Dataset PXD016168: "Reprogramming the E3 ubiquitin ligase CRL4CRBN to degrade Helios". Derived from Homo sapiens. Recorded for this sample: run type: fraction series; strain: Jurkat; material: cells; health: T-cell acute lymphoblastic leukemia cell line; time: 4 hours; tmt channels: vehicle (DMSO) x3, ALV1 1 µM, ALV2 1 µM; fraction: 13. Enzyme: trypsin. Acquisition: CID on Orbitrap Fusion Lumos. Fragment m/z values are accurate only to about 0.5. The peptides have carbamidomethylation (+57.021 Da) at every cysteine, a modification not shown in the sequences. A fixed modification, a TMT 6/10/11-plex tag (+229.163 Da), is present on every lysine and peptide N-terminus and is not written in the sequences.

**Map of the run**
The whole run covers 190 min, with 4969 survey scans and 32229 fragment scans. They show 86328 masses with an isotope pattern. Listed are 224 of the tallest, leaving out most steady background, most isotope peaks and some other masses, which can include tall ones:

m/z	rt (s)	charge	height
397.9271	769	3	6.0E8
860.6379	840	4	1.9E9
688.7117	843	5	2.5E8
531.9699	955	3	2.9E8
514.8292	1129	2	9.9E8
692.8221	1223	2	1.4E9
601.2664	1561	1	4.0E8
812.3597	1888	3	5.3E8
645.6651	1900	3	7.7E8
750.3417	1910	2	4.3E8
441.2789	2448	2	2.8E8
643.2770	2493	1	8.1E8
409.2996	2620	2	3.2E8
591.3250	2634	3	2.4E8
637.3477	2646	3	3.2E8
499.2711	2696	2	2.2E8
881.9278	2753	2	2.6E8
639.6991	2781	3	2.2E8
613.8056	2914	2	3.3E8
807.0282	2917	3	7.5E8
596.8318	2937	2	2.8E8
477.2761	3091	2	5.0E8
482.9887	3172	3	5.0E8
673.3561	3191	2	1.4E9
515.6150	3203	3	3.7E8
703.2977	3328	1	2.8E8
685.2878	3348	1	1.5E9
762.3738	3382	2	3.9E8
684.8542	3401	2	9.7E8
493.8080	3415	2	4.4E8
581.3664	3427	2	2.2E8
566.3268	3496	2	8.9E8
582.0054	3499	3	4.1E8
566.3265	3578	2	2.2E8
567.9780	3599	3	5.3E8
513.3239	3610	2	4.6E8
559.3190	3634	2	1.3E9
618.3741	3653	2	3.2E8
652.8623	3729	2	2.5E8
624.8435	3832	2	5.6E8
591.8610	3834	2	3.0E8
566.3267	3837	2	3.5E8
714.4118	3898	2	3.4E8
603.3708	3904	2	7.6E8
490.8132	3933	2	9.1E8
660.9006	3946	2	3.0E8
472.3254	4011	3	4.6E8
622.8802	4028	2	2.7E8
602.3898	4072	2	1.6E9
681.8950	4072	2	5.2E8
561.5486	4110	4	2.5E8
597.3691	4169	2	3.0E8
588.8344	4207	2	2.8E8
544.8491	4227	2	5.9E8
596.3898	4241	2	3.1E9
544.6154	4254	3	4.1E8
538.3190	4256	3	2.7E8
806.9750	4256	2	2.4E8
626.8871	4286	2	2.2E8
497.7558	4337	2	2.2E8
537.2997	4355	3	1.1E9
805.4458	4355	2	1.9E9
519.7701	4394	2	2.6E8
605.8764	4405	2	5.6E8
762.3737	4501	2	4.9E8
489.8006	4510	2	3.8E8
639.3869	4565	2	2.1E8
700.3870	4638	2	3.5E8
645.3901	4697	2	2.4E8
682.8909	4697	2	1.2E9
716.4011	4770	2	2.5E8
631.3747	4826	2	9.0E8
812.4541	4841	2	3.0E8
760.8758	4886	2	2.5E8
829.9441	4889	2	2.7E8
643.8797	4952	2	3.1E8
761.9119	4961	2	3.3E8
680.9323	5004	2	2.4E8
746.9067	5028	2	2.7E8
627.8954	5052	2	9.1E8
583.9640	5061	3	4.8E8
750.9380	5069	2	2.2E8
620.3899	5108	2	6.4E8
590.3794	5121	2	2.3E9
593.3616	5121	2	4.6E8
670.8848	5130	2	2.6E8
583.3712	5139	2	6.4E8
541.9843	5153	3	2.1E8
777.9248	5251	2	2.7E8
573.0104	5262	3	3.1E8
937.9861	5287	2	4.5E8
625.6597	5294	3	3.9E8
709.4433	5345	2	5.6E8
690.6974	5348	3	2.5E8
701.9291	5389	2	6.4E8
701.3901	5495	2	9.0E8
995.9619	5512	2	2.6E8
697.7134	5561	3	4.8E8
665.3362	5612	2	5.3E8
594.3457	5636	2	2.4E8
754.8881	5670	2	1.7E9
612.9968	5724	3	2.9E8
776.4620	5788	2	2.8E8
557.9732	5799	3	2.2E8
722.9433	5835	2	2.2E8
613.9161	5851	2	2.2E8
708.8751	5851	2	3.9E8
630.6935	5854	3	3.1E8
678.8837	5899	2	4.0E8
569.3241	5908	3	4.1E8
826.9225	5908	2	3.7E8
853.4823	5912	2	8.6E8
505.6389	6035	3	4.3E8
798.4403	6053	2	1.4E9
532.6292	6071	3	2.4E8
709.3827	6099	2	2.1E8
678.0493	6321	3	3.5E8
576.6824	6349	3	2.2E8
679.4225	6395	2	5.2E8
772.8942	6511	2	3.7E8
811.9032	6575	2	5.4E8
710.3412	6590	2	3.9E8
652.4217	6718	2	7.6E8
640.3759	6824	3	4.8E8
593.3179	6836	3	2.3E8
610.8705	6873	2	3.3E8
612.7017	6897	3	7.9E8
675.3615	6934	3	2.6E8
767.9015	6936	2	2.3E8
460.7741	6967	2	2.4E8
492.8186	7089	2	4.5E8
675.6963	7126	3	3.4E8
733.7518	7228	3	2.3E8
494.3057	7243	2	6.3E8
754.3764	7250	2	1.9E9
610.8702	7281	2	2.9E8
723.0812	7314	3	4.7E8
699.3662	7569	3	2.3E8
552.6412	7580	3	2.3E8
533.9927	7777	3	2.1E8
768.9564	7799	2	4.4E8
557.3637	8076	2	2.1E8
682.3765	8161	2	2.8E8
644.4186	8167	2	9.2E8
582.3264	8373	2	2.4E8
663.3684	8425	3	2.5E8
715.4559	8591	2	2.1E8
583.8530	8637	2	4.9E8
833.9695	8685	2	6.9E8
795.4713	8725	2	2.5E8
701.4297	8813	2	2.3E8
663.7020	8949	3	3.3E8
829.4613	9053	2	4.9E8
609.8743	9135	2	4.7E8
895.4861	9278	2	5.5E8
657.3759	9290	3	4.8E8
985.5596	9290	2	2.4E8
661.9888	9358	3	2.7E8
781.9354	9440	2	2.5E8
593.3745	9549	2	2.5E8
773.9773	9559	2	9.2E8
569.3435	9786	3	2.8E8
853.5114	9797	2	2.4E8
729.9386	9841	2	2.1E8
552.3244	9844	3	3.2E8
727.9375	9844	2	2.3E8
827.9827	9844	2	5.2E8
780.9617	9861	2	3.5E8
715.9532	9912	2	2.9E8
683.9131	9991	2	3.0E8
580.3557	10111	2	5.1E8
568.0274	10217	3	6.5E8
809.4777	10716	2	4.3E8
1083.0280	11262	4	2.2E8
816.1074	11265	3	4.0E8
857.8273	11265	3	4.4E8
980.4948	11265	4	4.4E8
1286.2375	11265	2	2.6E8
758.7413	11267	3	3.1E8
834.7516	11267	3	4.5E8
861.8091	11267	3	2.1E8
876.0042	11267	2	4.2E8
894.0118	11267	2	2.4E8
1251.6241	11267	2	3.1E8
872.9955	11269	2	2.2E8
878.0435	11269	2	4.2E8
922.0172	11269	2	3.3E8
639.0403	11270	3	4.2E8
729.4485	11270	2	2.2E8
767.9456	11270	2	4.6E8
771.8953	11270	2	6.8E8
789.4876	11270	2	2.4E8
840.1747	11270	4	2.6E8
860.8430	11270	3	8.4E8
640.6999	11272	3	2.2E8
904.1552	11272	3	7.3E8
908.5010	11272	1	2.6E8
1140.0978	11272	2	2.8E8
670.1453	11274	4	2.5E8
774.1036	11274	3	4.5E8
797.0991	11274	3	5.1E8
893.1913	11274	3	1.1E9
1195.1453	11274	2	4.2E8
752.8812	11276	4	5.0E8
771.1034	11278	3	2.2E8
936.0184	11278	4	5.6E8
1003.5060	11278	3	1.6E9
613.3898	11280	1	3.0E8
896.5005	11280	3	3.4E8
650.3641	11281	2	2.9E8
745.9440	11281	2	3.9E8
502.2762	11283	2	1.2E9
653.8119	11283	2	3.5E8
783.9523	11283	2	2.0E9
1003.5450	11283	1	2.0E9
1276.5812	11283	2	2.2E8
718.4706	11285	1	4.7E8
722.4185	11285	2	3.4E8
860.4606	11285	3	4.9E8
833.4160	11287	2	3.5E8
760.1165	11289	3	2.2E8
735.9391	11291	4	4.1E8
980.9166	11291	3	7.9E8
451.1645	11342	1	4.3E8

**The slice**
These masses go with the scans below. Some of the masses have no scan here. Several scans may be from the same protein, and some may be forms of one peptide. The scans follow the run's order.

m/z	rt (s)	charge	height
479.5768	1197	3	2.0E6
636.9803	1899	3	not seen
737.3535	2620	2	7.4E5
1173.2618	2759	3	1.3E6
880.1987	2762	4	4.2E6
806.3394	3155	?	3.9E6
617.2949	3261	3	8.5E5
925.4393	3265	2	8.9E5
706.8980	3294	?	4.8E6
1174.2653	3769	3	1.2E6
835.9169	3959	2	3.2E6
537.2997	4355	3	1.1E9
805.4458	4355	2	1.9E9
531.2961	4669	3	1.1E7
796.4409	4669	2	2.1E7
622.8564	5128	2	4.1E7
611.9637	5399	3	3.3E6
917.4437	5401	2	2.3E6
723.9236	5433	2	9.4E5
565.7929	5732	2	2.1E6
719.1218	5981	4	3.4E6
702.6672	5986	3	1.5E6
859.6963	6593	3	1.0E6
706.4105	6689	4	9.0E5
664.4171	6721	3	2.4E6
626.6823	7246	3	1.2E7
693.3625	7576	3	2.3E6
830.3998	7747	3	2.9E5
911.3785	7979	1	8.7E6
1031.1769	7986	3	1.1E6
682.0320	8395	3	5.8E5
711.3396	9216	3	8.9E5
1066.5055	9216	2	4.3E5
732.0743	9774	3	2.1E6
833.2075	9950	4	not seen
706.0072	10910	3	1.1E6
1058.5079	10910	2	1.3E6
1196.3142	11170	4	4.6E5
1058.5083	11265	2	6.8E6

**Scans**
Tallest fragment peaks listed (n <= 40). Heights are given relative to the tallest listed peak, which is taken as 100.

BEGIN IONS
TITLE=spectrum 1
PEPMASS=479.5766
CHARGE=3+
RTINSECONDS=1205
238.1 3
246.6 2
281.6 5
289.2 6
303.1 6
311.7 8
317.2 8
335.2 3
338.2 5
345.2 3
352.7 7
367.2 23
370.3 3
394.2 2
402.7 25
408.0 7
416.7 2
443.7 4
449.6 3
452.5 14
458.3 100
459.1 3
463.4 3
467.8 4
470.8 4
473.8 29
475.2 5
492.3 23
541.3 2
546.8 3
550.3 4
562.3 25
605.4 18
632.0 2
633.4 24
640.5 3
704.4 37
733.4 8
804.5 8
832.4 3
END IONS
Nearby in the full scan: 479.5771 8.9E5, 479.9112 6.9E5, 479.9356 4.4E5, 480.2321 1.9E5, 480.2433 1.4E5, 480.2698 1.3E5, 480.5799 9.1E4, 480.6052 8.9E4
Call: DM[Oxidation]LQAASHYR
ID confidence: 0.99
Other possibilities: -
Protein: Nuclear pore complex protein Nup133 (NUP133, Q8WUM0)
Peak identities:
338.2 → y2
562.3 → y4
281.6 → y4 2+
633.4 → y5
704.4 → y6
352.7 → y6 2+
832.4 → y7
416.7 → y7 2+
546.8 → y9 2+
345.2 → b1
492.3 → b2
605.4 → b3
733.4 → b4
367.2 → b4 2+
804.5 → b5
402.7 → b5 2+
550.3 → b8 2+
632.0 → b9 2+
458.3 → y3-NH3
459.1 → y3-NH3 isotope

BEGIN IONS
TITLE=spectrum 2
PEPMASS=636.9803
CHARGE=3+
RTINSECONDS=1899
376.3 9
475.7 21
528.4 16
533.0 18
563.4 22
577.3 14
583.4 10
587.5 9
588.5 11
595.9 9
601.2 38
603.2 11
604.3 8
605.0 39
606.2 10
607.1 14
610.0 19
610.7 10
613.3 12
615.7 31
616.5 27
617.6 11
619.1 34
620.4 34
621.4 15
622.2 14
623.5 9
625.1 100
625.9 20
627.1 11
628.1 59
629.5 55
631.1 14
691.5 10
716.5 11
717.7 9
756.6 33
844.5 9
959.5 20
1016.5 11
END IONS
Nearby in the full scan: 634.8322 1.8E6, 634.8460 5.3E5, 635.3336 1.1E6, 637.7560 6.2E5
Call: DLEEQDGHDLGAAGPR
ID confidence: 0.90
Other possibilities: -
Protein: Putative E3 ubiquitin-protein ligase UNKL (UNKL, Q9H9P5)
Peak identities:
528.4 → y6
756.6 → y8
587.5 → b3
716.5 → b4
844.5 → b5
959.5 → b6
1016.5 → b7
577.3 → b8 2+
691.5 → b10 2+
623.5 → y7-H2O
631.1 → parent-H2O 3+

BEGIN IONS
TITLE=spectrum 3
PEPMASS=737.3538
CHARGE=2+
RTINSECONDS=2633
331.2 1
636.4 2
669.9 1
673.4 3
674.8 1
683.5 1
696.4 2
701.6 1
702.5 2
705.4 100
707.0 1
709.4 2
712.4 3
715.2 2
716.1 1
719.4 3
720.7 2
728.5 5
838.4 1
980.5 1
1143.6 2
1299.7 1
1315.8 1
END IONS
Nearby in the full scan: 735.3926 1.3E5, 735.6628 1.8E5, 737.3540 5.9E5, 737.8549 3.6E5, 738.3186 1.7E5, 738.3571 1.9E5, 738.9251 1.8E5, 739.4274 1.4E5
Call: TYGWTANM[Oxidation]ER
ID confidence: 0.90
Other possibilities: -
Protein: Heat shock protein HSP 90-beta (HSP90AB1, P08238) (or a close relative)
Peak identities:
1299.7 → b9
728.5 → parent-H2O 2+

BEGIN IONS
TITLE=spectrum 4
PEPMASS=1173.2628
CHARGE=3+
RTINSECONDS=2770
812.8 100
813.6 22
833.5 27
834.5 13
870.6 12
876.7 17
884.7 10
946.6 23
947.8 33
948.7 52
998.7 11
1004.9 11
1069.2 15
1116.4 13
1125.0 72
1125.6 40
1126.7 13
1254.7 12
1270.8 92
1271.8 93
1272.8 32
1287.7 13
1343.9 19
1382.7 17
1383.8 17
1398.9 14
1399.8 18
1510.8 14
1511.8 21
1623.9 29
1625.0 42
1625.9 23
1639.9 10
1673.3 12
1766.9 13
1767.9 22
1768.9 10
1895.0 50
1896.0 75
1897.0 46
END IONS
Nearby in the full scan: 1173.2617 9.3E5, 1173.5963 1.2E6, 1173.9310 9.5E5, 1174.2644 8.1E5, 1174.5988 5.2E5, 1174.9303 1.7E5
Call: QQQQQQQQQQQQQPQQPQVLSSEGGQLR
ID confidence: 0.90
Other possibilities: -
Protein: DNA polymerase subunit gamma-1 (POLG, P54098)
Peak identities:
833.5 → y8
946.6 → y9
1270.8 → y12
1398.9 → y13
1623.9 → y15
812.8 → y15 2+
876.7 → y16 2+
1004.9 → y18 2+
870.6 → b5
998.7 → b6
1254.7 → b8
1382.7 → b9
1510.8 → b10
1766.9 → b12
1895.0 → b13
1125.0 → b16 2+
834.5 → y8 isotope
1383.8 → b9 isotope

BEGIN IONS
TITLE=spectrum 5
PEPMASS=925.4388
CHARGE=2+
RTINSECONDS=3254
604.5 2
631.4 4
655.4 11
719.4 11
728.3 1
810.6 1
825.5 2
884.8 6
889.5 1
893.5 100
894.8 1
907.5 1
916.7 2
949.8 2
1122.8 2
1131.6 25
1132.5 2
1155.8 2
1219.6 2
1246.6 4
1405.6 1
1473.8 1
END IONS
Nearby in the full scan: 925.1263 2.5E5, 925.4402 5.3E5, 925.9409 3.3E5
Call: M[Oxidation]NIN[Deamidated]GQWEGEVNGR
ID confidence: 0.90
Other possibilities: -
Protein: Crk-like protein (CRKL, P46109)
Peak identities:
631.4 → y6
1131.6 → y10
1246.6 → y11
719.4 → b4
1219.6 → b8
916.7 → parent-H2O 2+
1132.5 → y10 isotope

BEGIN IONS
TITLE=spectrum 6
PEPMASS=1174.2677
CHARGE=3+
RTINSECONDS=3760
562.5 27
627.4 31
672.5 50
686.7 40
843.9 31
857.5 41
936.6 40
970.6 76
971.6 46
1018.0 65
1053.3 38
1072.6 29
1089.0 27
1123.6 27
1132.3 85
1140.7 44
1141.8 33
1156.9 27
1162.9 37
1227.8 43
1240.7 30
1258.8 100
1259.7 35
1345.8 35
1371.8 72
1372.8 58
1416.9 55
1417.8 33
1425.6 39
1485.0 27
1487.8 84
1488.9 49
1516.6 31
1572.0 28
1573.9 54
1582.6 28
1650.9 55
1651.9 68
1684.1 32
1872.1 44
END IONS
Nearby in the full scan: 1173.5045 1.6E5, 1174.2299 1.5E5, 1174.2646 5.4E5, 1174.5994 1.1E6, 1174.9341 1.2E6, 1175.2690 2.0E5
Call: QTNVGQNTSVSAAYGQNSLGSSGLSQQHNK
ID confidence: 0.99
Other possibilities: -
Protein: Mastermind-like protein 1 (MAML1, Q92585)
Peak identities:
627.4 → y3
970.6 → y6
1140.7 → y8
1227.8 → y9
1371.8 → y11
686.7 → y11 2+
1485.0 → y12
1572.0 → y13
1018.0 → y17 2+
1053.3 → y18 2+
1089.0 → y19 2+
1132.3 → y20 2+
1425.6 → y26 2+
1582.6 → y29 2+
672.5 → b4
857.5 → b6
1072.6 → b8
1258.8 → b10
1345.8 → b11
1416.9 → b12
1487.8 → b13
1650.9 → b14
1516.6 → b28 2+
1240.7 → b10-H2O
1141.8 → y8 isotope
1259.7 → b10 isotope
1372.8 → y11 isotope
1417.8 → b12 isotope
1488.9 → b13 isotope
1651.9 → b14 isotope

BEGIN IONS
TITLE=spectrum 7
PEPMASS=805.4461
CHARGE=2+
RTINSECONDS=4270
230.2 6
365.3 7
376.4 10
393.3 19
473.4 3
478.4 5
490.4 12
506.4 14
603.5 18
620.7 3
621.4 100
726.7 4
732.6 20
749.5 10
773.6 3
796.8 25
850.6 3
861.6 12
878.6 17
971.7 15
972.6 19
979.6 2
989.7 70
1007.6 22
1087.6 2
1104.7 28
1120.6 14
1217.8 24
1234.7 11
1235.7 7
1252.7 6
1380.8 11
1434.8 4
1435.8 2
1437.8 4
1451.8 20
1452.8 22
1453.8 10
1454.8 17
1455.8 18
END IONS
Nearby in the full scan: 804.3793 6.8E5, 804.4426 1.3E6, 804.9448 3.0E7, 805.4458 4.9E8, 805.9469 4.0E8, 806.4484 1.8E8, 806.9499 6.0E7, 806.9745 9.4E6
Call: YIDQEELNK
ID confidence: 0.99
Other possibilities: -
Protein: Heat shock protein HSP 90-beta (HSP90AB1, P08238) (or a close relative)
Peak identities:
376.4 → y1
490.4 → y2
732.6 → y4
861.6 → y5
989.7 → y6
1104.7 → y7
1217.8 → y8
393.3 → b1
506.4 → b2
621.4 → b3
749.5 → b4
878.6 → b5
1007.6 → b6
1120.6 → b7
1234.7 → b8
473.4 → y2-NH3
971.7 → y6-H2O
972.6 → y6-NH3
1087.6 → y7-NH3
365.3 → a1
478.4 → a2
850.6 → a5
979.6 → a6
603.5 → y3 or b3-H2O
796.8 → parent-H2O 2+
1235.7 → b8 isotope

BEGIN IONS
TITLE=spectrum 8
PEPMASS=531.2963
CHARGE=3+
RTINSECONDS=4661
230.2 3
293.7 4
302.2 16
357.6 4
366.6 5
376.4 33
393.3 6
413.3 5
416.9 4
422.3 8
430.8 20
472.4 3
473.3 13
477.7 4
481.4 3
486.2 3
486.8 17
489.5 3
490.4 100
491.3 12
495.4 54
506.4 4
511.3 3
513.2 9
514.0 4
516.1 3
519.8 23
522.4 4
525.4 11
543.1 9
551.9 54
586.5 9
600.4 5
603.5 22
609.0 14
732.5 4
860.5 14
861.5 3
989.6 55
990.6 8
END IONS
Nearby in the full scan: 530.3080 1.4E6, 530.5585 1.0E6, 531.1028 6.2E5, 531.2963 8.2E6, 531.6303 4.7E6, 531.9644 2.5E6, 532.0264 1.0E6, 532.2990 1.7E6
Against scan 7, the neutral mass is about 18.01 Da lighter. The peaks in common include scan 7's b1, b2, y1, y2 and y4. Moved by the same mass: that scan's b5 to 860.5, b6 to 989.6.
Call: YIDQE[Dehydrated]ELNK
ID confidence: 0.90
Other possibilities: -
Protein: Heat shock protein HSP 90-beta (HSP90AB1, P08238) (or a close relative)
Peak identities:
376.4 → y1
490.4 → y2
603.5 → y3
302.2 → y3 2+
732.5 → y4
422.3 → y5 2+
393.3 → b1
506.4 → b2
860.5 → b5
430.8 → b5 2+
989.6 → b6
495.4 → b6 2+
551.9 → b7 2+
609.0 → b8 2+
472.4 → y2-H2O
473.3 → y2-NH3
586.5 → y3-NH3
413.3 → y5-H2O 2+
543.1 → b7-H2O 2+
525.4 → parent-H2O 3+
491.3 → y2 isotope
861.5 → b5 isotope
990.6 → b6 isotope

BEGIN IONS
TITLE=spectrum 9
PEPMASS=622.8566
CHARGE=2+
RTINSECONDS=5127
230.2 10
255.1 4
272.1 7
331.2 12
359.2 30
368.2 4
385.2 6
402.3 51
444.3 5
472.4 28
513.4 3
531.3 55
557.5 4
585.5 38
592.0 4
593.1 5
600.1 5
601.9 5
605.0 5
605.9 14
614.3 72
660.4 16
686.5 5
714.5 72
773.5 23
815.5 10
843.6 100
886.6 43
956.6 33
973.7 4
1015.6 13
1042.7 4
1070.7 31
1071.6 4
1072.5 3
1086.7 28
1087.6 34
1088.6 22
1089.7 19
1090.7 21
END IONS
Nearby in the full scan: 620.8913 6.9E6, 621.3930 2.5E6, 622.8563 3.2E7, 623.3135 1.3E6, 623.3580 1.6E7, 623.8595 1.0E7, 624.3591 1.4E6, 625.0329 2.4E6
Call: ELIEELNR
ID confidence: 0.99
Other possibilities: -
Protein: Mastermind-like protein 1 (MAML1, Q92585)
Peak identities:
402.3 → y3
531.3 → y4
660.4 → y5
773.5 → y6
886.6 → y7
359.2 → b1
472.4 → b2
585.5 → b3
714.5 → b4
843.6 → b5
956.6 → b6
1070.7 → b7
272.1 → y2-NH3
385.2 → y3-NH3
513.4 → y4-H2O
557.5 → a3
686.5 → a4
815.5 → a5
1042.7 → a7
614.3 → parent-H2O 2+
1071.6 → b7 isotope

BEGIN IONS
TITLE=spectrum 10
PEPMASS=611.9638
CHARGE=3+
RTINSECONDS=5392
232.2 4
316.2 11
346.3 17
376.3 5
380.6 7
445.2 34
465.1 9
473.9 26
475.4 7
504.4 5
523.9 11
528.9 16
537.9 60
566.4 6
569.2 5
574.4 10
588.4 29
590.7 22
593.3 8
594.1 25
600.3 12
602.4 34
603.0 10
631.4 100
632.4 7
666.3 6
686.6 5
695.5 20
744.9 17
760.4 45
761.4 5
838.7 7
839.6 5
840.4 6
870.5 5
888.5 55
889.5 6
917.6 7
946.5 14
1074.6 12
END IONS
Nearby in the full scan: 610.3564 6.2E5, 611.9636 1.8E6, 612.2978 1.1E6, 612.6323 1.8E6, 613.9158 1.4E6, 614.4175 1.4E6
Call: MNIN[Deamidated]GQWEGEVNGR
ID confidence: 0.85
Other possibilities: MNINGQ[Deamidated]WEGEVNGR (prob. 0.10)
Protein: Crk-like protein (CRKL, P46109)
Peak identities, assuming the first:
232.2 → y2
346.3 → y3
445.2 → y4
574.4 → y5
631.4 → y6
316.2 → y6 2+
946.5 → y8
473.9 → y8 2+
566.4 → y10 2+
475.4 → b2
588.4 → b3
888.5 → b6
602.4 → b8 2+
695.5 → b10 2+
744.9 → b11 2+
870.5 → b6-H2O
593.3 → b8-H2O 2+
686.6 → b10-H2O 2+
528.9 → b7-H2O 2+ or y9-H2O 2+
537.9 → y9 2+ or b7 2+
760.4 → y7 or b5
1074.6 → y9 or b7
632.4 → y6 isotope
889.5 → b6 isotope

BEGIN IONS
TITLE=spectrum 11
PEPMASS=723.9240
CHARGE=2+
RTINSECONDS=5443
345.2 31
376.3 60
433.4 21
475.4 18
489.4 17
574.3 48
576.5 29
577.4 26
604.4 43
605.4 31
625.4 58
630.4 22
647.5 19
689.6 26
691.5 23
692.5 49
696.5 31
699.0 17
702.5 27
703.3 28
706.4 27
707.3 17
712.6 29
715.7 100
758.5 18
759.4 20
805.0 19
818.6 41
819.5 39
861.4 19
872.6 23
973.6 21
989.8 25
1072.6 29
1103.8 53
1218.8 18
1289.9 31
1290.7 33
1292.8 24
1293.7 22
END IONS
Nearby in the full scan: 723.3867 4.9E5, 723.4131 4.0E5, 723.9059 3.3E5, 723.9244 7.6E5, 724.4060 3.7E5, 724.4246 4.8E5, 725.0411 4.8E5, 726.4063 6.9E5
Call: DGPMQITVK
ID confidence: 0.99
Other possibilities: -
Protein: Proline-rich protein 11 (PRR11, Q96HE9)
Peak identities:
376.3 → y1
475.4 → y2
576.5 → y3
689.6 → y4
345.2 → b1
630.4 → b4
758.5 → b5

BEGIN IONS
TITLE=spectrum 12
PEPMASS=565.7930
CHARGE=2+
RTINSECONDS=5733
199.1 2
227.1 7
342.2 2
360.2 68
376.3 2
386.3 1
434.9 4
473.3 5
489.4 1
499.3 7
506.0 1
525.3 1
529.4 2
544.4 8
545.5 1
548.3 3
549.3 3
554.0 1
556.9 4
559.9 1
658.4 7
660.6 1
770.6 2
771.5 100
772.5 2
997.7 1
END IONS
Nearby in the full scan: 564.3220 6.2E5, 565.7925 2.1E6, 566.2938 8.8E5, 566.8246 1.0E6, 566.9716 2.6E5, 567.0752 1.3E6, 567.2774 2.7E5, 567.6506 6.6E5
Call: EGLELPED
ID confidence: 0.99
Other possibilities: -
Protein: Heat shock protein HSP 90-beta (HSP90AB1, P08238) (or a close relative)
Peak identities:
360.2 → y3
473.3 → y4
529.4 → b3
658.4 → b4
771.5 → b5
997.7 → b7
556.9 → parent-H2O 2+

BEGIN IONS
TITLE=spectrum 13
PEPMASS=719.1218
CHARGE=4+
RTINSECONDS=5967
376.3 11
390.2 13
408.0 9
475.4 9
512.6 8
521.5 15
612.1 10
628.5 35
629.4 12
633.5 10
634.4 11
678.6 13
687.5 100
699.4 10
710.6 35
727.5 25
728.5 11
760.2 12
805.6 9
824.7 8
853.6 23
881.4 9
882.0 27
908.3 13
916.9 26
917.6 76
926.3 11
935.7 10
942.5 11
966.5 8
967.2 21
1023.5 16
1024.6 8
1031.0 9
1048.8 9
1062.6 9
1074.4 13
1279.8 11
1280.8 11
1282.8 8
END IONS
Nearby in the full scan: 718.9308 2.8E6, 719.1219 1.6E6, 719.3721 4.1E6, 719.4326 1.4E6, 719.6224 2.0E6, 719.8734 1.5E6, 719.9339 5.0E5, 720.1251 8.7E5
Call: GLNGGVSQVANEMNHLPAHSQSLQR
ID confidence: 0.90
Other possibilities: -
Protein: Nuclear body protein SP140-like protein (SP140L, Q9H930)
Peak identities:
1023.5 → y9
760.2 → y13 2+
824.7 → y14 2+
881.4 → y15 2+
966.5 → y17 2+
687.5 → y18 3+
1074.4 → y19 2+
628.5 → b5
727.5 → b6
942.5 → b8
521.5 → b9 2+
678.6 → b12 2+
916.9 → y16 2+ or b16-H2O 2+
926.3 → b16 2+ or y8
629.4 → b5 isotope
728.5 → b6 isotope

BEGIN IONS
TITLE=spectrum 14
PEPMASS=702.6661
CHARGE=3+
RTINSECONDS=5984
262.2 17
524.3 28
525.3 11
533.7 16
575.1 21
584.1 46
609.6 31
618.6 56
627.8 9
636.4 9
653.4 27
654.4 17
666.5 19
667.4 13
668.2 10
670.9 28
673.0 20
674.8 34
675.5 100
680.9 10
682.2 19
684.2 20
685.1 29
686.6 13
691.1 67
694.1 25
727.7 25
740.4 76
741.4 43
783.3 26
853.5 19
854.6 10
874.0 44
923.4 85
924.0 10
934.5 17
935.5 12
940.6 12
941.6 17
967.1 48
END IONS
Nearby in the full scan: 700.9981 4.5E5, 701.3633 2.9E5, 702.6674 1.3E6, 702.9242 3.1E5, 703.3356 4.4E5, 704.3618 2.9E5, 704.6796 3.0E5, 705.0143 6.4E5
Call: TSQSGDEMTSLSEYVSR
ID confidence: 0.90
Other possibilities: -
Protein: Heat shock protein HSP 90-beta (HSP90AB1, P08238)
Peak identities:
262.2 → y2
524.3 → y4
653.4 → y5
740.4 → y6
853.5 → y7
940.6 → y8
934.5 → b7
533.7 → b8 2+
584.1 → b9 2+
684.2 → b11 2+
727.7 → b12 2+
923.4 → b15 2+
636.4 → y5-NH3
575.1 → b9-H2O 2+
618.6 → b10-H2O 2+
674.8 → b11-H2O 2+
525.3 → y4 isotope
741.4 → y6 isotope
854.6 → y7 isotope
935.5 → b7 isotope

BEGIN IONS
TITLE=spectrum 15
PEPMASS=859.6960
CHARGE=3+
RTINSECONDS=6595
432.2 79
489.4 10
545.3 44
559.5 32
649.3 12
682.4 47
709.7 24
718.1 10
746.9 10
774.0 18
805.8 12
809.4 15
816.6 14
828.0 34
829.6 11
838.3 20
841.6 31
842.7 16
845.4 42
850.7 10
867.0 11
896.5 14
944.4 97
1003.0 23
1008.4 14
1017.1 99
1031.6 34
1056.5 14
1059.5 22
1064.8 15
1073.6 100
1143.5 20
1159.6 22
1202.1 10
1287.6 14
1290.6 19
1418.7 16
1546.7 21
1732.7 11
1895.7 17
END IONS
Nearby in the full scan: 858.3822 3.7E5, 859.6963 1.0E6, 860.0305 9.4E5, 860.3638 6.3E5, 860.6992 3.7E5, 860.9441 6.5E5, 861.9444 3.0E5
Call: DGCSCSCSFQQWYHLPCR
ID confidence: 0.99
Other possibilities: -
Protein: Zinc finger SWIM domain-containing protein 3 (ZSWIM3, Q96MP5)
Peak identities:
432.2 → y3
545.3 → y4
682.4 → y5
845.4 → y6
1031.6 → y7
1159.6 → y8
1287.6 → y9
718.1 → y10 2+
841.6 → y12 2+
649.3 → b4
809.4 → b5
896.5 → b6
1056.5 → b7
1143.5 → b8
1290.6 → b9
1418.7 → b10
1546.7 → b11
774.0 → b11 2+
1732.7 → b12
867.0 → b12 2+
1895.7 → b13
1017.1 → b14 2+
1073.6 → b15 2+
1202.1 → b17 2+
1064.8 → b15-H2O 2+
709.7 → b10 2+ or y10-NH3 2+

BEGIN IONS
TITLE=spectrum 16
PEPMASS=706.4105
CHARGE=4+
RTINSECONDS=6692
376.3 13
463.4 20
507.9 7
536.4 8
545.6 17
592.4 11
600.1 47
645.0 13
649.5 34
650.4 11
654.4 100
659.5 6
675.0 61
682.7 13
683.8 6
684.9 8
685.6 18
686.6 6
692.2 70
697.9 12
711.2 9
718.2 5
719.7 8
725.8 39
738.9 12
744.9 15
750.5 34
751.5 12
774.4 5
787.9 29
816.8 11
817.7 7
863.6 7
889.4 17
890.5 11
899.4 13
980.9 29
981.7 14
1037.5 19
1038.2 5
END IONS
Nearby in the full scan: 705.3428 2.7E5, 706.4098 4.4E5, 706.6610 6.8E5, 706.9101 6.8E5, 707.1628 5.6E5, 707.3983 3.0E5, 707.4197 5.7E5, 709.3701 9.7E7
Call: MKETQKSIYYITGESK
ID confidence: 0.99
Other possibilities: -
Protein: Heat shock protein HSP 90-beta (HSP90AB1, P08238)
Peak identities:
376.3 → y1
463.4 → y2
592.4 → y3
649.5 → y4
750.5 → y5
863.6 → y6
659.5 → y13 3+
545.6 → b8 3+
899.4 → b9 2+
600.1 → b9 3+
980.9 → b10 2+
654.4 → b10 3+
1037.5 → b11 2+
692.2 → b11 3+
725.8 → b12 3+
744.9 → b13 3+
787.9 → b14 3+
816.8 → b15 3+
650.4 → y4 isotope
751.5 → y5 isotope

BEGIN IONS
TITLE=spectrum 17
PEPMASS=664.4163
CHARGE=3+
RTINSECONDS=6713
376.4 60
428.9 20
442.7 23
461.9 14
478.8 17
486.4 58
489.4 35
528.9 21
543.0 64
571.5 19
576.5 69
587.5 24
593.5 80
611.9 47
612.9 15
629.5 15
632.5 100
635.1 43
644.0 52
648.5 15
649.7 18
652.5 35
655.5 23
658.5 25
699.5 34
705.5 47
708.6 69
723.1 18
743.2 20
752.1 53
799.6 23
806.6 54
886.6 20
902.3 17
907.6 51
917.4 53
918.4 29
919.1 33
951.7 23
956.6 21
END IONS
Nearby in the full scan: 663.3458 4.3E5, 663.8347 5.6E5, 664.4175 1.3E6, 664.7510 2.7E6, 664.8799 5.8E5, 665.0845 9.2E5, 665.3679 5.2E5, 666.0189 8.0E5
Call: KPSISITTESLK
ID confidence: 0.99
Other possibilities: -
Protein: Apoptotic chromatin condensation inducer in the nucleus (ACIN1, Q9UKV3)
Peak identities:
376.4 → y1
489.4 → y2
576.5 → y3
705.5 → y4
806.6 → y5
907.6 → y6
587.5 → b1
486.4 → b5 2+
543.0 → b6 2+
593.5 → b7 2+
644.0 → b8 2+
708.6 → b9 2+
752.1 → b10 2+
743.2 → b10-H2O 2+
799.6 → b11-H2O 2+
658.5 → parent-H2O 3+

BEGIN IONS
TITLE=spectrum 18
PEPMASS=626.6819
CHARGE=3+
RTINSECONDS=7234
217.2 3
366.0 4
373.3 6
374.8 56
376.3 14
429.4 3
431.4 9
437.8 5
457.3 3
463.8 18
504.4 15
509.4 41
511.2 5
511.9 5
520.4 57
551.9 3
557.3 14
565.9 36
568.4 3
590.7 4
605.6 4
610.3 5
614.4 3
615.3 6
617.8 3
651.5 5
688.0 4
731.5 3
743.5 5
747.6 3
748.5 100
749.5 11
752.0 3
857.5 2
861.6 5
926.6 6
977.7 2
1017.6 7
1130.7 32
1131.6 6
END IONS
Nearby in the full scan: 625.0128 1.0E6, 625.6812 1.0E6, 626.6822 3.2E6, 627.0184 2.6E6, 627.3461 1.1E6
Call: LNSAQNCLPFQK
ID confidence: 0.99
Other possibilities: -
Protein: Phosphoinositide 3-kinase regulatory subunit 4 (PIK3R4, Q99570)
Peak identities:
376.3 → y1
504.4 → y2
651.5 → y3
748.5 → y4
374.8 → y4 2+
861.6 → y5
431.4 → y5 2+
511.2 → y6 2+
568.4 → y7 2+
457.3 → b2
615.3 → b4
743.5 → b5
857.5 → b6
1017.6 → b7
509.4 → b7 2+
1130.7 → b8
565.9 → b8 2+
614.4 → b9 2+
688.0 → b10 2+
752.0 → b11 2+
731.5 → y4-NH3
605.6 → b9-H2O 2+
557.3 → b8-H2O 2+ or b8-NH3 2+
749.5 → y4 isotope
1131.6 → b8 isotope

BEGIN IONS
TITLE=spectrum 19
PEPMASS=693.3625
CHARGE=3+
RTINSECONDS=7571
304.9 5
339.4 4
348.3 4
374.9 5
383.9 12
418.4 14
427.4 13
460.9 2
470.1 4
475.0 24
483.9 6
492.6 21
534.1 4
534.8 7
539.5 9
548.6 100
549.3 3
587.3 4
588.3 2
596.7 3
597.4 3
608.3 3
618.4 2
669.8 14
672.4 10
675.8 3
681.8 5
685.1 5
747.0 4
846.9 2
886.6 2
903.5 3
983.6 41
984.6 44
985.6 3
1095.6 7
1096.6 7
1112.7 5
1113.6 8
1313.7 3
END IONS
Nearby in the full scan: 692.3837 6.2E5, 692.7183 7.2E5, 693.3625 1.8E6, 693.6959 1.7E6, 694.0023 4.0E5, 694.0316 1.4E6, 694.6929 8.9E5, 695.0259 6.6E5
Call: GSD[Dehydrated]HSASLEPGELAELVR
ID confidence: 0.50
Other possibilities: GS[Dehydrated]DHSASLEPGELAELVR (prob. 0.35); another sequence or form (prob. 0.15)
Protein: N-acetylneuraminate-9-phosphate synthase (NANS, Q9NR45)
Peak identities, assuming the first:
587.3 → y5
886.6 → y8
983.6 → y9
492.6 → y9 2+
1112.7 → y10
608.3 → b4
304.9 → b4 2+
348.3 → b5 2+
383.9 → b6 2+
427.4 → b7 2+
1095.6 → b9
548.6 → b9 2+
418.4 → b7-H2O 2+
475.0 → b8-H2O 2+
539.5 → b9-H2O 2+

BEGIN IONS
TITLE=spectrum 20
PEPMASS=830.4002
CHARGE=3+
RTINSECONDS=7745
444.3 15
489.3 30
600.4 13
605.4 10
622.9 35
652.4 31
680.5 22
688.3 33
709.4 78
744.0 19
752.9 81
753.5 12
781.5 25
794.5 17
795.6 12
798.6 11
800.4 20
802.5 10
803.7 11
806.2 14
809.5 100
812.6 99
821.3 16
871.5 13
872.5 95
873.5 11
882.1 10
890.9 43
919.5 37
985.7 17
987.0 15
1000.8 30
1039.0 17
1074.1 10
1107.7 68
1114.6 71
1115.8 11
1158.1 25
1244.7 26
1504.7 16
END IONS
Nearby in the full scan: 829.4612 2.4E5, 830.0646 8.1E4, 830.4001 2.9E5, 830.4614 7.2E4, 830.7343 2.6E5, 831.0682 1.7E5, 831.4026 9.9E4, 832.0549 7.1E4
Call: TINQGQEDEMEIYGYNLSR
ID confidence: 0.99
Other possibilities: -
Protein: Polyamine-transporting ATPase 13A3 (ATP13A3, Q9H7F0)
Peak identities:
489.3 → y4
652.4 → y5
709.4 → y6
872.5 → y7
985.7 → y8
444.3 → b2
871.5 → b6
1244.7 → b9
622.9 → b9 2+
1504.7 → b11
752.9 → b11 2+
809.5 → b12 2+
890.9 → b13 2+
919.5 → b14 2+
1158.1 → b18 2+
744.0 → b11-H2O 2+
800.4 → b12-H2O 2+
882.1 → b13-H2O 2+
688.3 → b10 2+ or y11 2+
1114.6 → y9 or b17 2+
873.5 → y7 isotope

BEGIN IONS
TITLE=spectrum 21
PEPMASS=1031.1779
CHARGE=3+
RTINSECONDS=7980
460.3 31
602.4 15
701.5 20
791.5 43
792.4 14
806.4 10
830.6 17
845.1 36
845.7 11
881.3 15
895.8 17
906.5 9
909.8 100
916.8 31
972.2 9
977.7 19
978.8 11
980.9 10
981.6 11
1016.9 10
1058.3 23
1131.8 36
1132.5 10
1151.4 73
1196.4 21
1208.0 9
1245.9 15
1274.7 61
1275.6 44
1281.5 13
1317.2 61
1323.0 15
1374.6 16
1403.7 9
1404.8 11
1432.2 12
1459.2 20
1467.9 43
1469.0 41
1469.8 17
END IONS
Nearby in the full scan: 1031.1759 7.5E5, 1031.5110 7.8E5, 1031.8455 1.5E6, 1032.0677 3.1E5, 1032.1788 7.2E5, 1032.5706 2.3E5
Call: DDAAVETAEEAKEPAEADITELCR
ID confidence: 0.99
Other possibilities: -
Protein: Biogenesis of lysosome-related organelles complex 1 subunit 2 (BLOC1S2, Q6QNY1)
Peak identities:
791.5 → y6
906.5 → y7
977.7 → y8
1274.7 → y11
1403.7 → y12
881.3 → y13 2+
980.9 → y15 2+
1131.8 → y18 2+
1196.4 → y19 2+
1245.9 → y20 2+
1281.5 → y21 2+
1374.6 → y23 2+
460.3 → b2
602.4 → b4
701.5 → b5
830.6 → b6
845.1 → b12 2+
909.8 → b13 2+
1058.3 → b16 2+
1151.4 → b18 2+
1208.0 → b19 2+
1323.0 → b21 2+
1459.2 → b23 2+
972.2 → y15-H2O 2+
916.8 → y14 2+ or y23 3+
792.4 → y6 isotope
978.8 → y8 isotope
1275.6 → y11 isotope

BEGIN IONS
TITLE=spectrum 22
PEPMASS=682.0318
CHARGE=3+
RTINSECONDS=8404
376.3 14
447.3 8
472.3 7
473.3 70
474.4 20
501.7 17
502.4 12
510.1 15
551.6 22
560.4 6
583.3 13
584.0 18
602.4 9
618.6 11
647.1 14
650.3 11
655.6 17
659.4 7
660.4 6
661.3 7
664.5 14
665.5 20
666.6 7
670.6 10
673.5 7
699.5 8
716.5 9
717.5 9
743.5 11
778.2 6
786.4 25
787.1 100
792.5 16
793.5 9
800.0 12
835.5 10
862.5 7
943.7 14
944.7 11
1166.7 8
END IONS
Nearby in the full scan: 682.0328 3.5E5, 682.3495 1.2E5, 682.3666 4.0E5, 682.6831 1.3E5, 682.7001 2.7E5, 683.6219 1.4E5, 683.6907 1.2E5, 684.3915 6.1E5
Call: FTTVNPEFYNEPK
ID confidence: 0.90
Other possibilities: -
Protein: 5'-3' DNA helicase ZGRF1 (ZGRF1, Q86YA3)
Peak identities:
376.3 → y1
473.3 → y2
602.4 → y3
716.5 → y4
792.5 → b5
510.1 → b7 2+
583.3 → b8 2+
786.4 → b11 2+
699.5 → y4-NH3
862.5 → y5-NH3
474.4 → y2 isotope
793.5 → b5 isotope

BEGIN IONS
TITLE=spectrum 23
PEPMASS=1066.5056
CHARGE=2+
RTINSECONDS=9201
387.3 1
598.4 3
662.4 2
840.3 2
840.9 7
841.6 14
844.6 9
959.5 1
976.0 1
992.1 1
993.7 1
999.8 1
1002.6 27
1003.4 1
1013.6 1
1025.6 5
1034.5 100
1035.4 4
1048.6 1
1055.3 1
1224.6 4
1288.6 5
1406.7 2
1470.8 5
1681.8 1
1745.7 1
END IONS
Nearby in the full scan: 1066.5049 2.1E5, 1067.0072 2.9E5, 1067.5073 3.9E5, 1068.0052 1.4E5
Call: GM[Oxidation]LDM[Oxidation]CGFDTGALDVIR
ID confidence: 0.90
Other possibilities: -
Protein: RNA-binding protein RO60 (RO60, P10155)
Peak identities:
387.3 → y3
844.6 → y8
959.5 → y9
1470.8 → y13
662.4 → b4
1288.6 → b9
1745.7 → b14
598.4 → y5-NH3
1681.8 → y15-NH3
840.9 → y15-H2O 2+

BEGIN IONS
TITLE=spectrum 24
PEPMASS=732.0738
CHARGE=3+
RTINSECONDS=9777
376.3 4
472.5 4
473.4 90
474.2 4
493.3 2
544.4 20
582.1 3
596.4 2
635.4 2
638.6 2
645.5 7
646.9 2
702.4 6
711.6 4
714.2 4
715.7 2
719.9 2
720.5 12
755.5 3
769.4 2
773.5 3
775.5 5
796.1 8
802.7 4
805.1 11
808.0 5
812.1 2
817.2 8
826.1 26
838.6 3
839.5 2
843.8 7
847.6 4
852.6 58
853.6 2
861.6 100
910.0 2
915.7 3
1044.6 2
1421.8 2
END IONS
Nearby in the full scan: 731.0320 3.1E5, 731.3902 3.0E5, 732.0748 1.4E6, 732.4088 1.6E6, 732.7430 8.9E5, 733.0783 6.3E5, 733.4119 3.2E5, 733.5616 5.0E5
Call: none found

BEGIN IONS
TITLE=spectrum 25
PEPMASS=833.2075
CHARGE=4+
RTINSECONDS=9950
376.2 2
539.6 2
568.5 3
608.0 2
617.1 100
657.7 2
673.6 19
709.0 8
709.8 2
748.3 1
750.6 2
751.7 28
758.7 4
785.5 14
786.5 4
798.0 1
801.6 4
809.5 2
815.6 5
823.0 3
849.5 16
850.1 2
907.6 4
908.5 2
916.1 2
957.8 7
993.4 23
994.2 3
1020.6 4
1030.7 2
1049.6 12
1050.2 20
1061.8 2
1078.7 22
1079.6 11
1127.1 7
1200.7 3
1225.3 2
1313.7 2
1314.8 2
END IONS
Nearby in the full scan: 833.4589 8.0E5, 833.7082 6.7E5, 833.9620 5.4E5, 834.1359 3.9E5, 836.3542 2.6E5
Call: EPEAEPPVPPQVSVEVALPPPAEHEVK
ID confidence: 0.90
Other possibilities: -
Protein: Apoptotic chromatin condensation inducer in the nucleus (ACIN1, Q9UKV3)
Peak identities:
568.5 → y8 2+
617.1 → y9 2+
673.6 → y10 2+
709.0 → y11 2+
758.7 → y12 2+
823.0 → y13 2+
1127.1 → y19 2+
751.7 → y19 3+
849.5 → y22 3+
785.5 → b5
1078.7 → b8
957.8 → b16 2+
993.4 → b17 2+
1049.6 → b18 2+
786.5 → b5 isotope
1079.6 → b8 isotope

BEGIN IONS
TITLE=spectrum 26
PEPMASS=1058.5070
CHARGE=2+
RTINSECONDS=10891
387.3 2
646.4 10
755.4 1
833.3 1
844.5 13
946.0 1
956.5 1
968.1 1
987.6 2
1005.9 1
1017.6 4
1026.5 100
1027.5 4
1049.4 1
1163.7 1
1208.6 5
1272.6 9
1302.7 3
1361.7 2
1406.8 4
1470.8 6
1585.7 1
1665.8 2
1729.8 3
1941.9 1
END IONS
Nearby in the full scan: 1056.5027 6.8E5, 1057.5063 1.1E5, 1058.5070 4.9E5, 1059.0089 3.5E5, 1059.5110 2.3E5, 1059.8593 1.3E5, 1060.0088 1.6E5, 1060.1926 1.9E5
Compared with scan 23, this peptide measures about 16.00 Da lighter. Recurring here: that scan's y3, y8 and y13. Shifted by that mass: scan 23's b4 to 646.4, b9 to 1272.6, b14 to 1729.8.
Call: GMLDM[Oxidation]CGFDTGALDVIR
ID confidence: 0.90
Other possibilities: -
Protein: RNA-binding protein RO60 (RO60, P10155)
Peak identities:
387.3 → y3
844.5 → y8
1470.8 → y13
1585.7 → y14
646.4 → b4
1272.6 → b9
1729.8 → b14
1941.9 → b16

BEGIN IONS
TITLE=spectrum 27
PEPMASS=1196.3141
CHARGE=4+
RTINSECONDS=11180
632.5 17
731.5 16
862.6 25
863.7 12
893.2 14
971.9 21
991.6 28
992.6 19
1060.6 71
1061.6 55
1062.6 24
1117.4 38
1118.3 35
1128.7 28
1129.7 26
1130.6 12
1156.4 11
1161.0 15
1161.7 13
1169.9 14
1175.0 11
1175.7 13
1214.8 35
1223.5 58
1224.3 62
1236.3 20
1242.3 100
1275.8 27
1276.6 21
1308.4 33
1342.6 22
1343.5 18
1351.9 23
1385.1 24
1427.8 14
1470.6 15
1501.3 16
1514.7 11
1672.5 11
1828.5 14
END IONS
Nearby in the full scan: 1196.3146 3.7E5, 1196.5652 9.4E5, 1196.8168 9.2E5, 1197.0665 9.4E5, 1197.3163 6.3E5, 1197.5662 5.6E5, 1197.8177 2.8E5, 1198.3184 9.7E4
Call: NLNMENDPNNEEIDEVTHPN[Deamidated]GNYDTELQALHEMVQQK
ID confidence: 0.60
Other possibilities: NLNMENDPNNEEIDEVTHPNGNYDTELQ[Deamidated]ALHEMVQQK (prob. 0.05); another sequence or form (prob. 0.35)
Protein: Phosphoinositide 3-kinase regulatory subunit 4 (PIK3R4, Q99570), if the peptide is right
Peak identities, assuming the first:
632.5 → y3
731.5 → y4
862.6 → y5
991.6 → y6
1128.7 → y7
1117.4 → y17 2+
1175.0 → y18 2+
1223.5 → y19 2+
1342.6 → y21 2+
1060.6 → b7
1514.7 → b11
1169.9 → b18 2+
1275.8 → b20 2+
863.7 → y5 isotope
992.6 → y6 isotope
1061.6 → b7 isotope

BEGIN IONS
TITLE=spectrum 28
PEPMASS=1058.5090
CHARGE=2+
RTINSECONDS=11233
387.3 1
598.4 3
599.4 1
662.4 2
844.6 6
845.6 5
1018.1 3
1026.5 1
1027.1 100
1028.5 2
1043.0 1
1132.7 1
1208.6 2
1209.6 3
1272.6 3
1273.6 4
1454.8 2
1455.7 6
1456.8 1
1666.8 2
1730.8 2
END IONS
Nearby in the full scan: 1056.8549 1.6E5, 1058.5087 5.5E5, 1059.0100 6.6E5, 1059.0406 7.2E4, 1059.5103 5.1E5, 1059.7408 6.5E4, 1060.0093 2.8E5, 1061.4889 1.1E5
Same precursor as scan 26, but 6 min later. A modification may sit on another residue here, which would move the fragments between the two sites. Shared peaks include scan 26's b9, y3 and y8.
Call: GM[Oxidation]LDMCGFDTGALDVIR
ID confidence: 0.55
Other possibilities: another sequence or form (prob. 0.45)
Protein: RNA-binding protein RO60 (RO60, P10155), if the peptide is right
Peak identities:
387.3 → y3
844.6 → y8
1454.8 → y13
662.4 → b4
1272.6 → b9
598.4 → y5-NH3
599.4 → y5-NH3 isotope

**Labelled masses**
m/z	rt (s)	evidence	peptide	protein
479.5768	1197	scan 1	DM[Oxidation]LQAASHYR	NUP133
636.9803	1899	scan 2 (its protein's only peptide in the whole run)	DLEEQDGHDLGAAGPR	UNKL (rests on one peptide)
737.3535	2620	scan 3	TYGWTANM[Oxidation]ER	HSP90AB1 (or a close relative)
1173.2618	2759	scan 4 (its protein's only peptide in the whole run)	QQQQQQQQQQQQQPQQPQVLSSEGGQLR	POLG (rests on one peptide)
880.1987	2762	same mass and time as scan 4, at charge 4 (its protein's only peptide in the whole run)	QQQQQQQQQQQQQPQQPQVLSSEGGQLR	POLG (rests on one peptide)
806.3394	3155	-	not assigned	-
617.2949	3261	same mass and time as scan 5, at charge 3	M[Oxidation]NIN[Deamidated]GQWEGEVNGR	CRKL
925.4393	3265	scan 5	M[Oxidation]NIN[Deamidated]GQWEGEVNGR	CRKL
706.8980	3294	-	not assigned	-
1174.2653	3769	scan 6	QTNVGQNTSVSAAYGQNSLGSSGLSQQHNK	MAML1
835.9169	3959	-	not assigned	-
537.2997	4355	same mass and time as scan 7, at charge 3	YIDQEELNK	HSP90AB1 (or a close relative)
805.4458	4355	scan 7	YIDQEELNK	HSP90AB1 (or a close relative)
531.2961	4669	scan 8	YIDQE[Dehydrated]ELNK	HSP90AB1 (or a close relative)
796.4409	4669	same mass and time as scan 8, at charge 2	YIDQE[Dehydrated]ELNK	HSP90AB1 (or a close relative)
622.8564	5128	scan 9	ELIEELNR	MAML1
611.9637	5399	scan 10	MNIN[Deamidated]GQWEGEVNGR (site uncertain)	CRKL
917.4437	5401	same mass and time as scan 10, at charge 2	MNIN[Deamidated]GQWEGEVNGR (site uncertain)	CRKL
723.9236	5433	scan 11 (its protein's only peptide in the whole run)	DGPMQITVK	PRR11 (rests on one peptide)
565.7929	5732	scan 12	EGLELPED	HSP90AB1 (or a close relative)
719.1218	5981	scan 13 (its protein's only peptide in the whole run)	GLNGGVSQVANEMNHLPAHSQSLQR	SP140L (rests on one peptide)
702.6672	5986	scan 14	TSQSGDEMTSLSEYVSR	HSP90AB1
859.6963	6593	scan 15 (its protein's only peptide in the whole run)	DGCSCSCSFQQWYHLPCR	ZSWIM3 (rests on one peptide)
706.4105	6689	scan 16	MKETQKSIYYITGESK	HSP90AB1
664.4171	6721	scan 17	KPSISITTESLK	ACIN1
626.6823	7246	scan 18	LNSAQNCLPFQK	PIK3R4
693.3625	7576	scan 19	GSD[Dehydrated]HSASLEPGELAELVR (site uncertain)	NANS
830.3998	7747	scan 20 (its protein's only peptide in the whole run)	TINQGQEDEMEIYGYNLSR	ATP13A3 (rests on one peptide)
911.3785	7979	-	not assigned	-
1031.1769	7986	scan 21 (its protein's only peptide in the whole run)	DDAAVETAEEAKEPAEADITELCR	BLOC1S2 (rests on one peptide)
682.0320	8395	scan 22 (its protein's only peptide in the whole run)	FTTVNPEFYNEPK	ZGRF1 (rests on one peptide)
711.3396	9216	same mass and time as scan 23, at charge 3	GM[Oxidation]LDM[Oxidation]CGFDTGALDVIR	RO60
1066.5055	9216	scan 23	GM[Oxidation]LDM[Oxidation]CGFDTGALDVIR	RO60
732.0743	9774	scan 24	not assigned	-
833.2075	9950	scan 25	EPEAEPPVPPQVSVEVALPPPAEHEVK	ACIN1
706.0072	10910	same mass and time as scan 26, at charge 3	GMLDM[Oxidation]CGFDTGALDVIR	RO60
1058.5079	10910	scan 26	GMLDM[Oxidation]CGFDTGALDVIR	RO60
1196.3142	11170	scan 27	NLNMENDPNNEEIDEVTHPN[Deamidated]GNYDTELQALHEMVQQK (uncertain)	PIK3R4, if the peptide is right
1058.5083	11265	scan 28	GM[Oxidation]LDMCGFDTGALDVIR (uncertain)	RO60, if the peptide is right

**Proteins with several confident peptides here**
- Scans 3, 7, 8, 12, 14 and 16: 5 peptides of Heat shock protein HSP 90-beta (HSP90AB1, P08238). These scans cover residues 276-284, 459-491, 539-546 and 595-604 of its 724 residues. 3 of the peptides could also come from a close relative.
- Scans 6 and 9: 2 peptides of Mastermind-like protein 1 (MAML1, Q92585). These scans cover residues 253-260 and 784-813 of its 1016 residues.
- Scans 17 and 25: 2 peptides of Apoptotic chromatin condensation inducer in the nucleus (ACIN1, Q9UKV3). These scans cover residues 861-872 and 943-969 of its 1341 residues.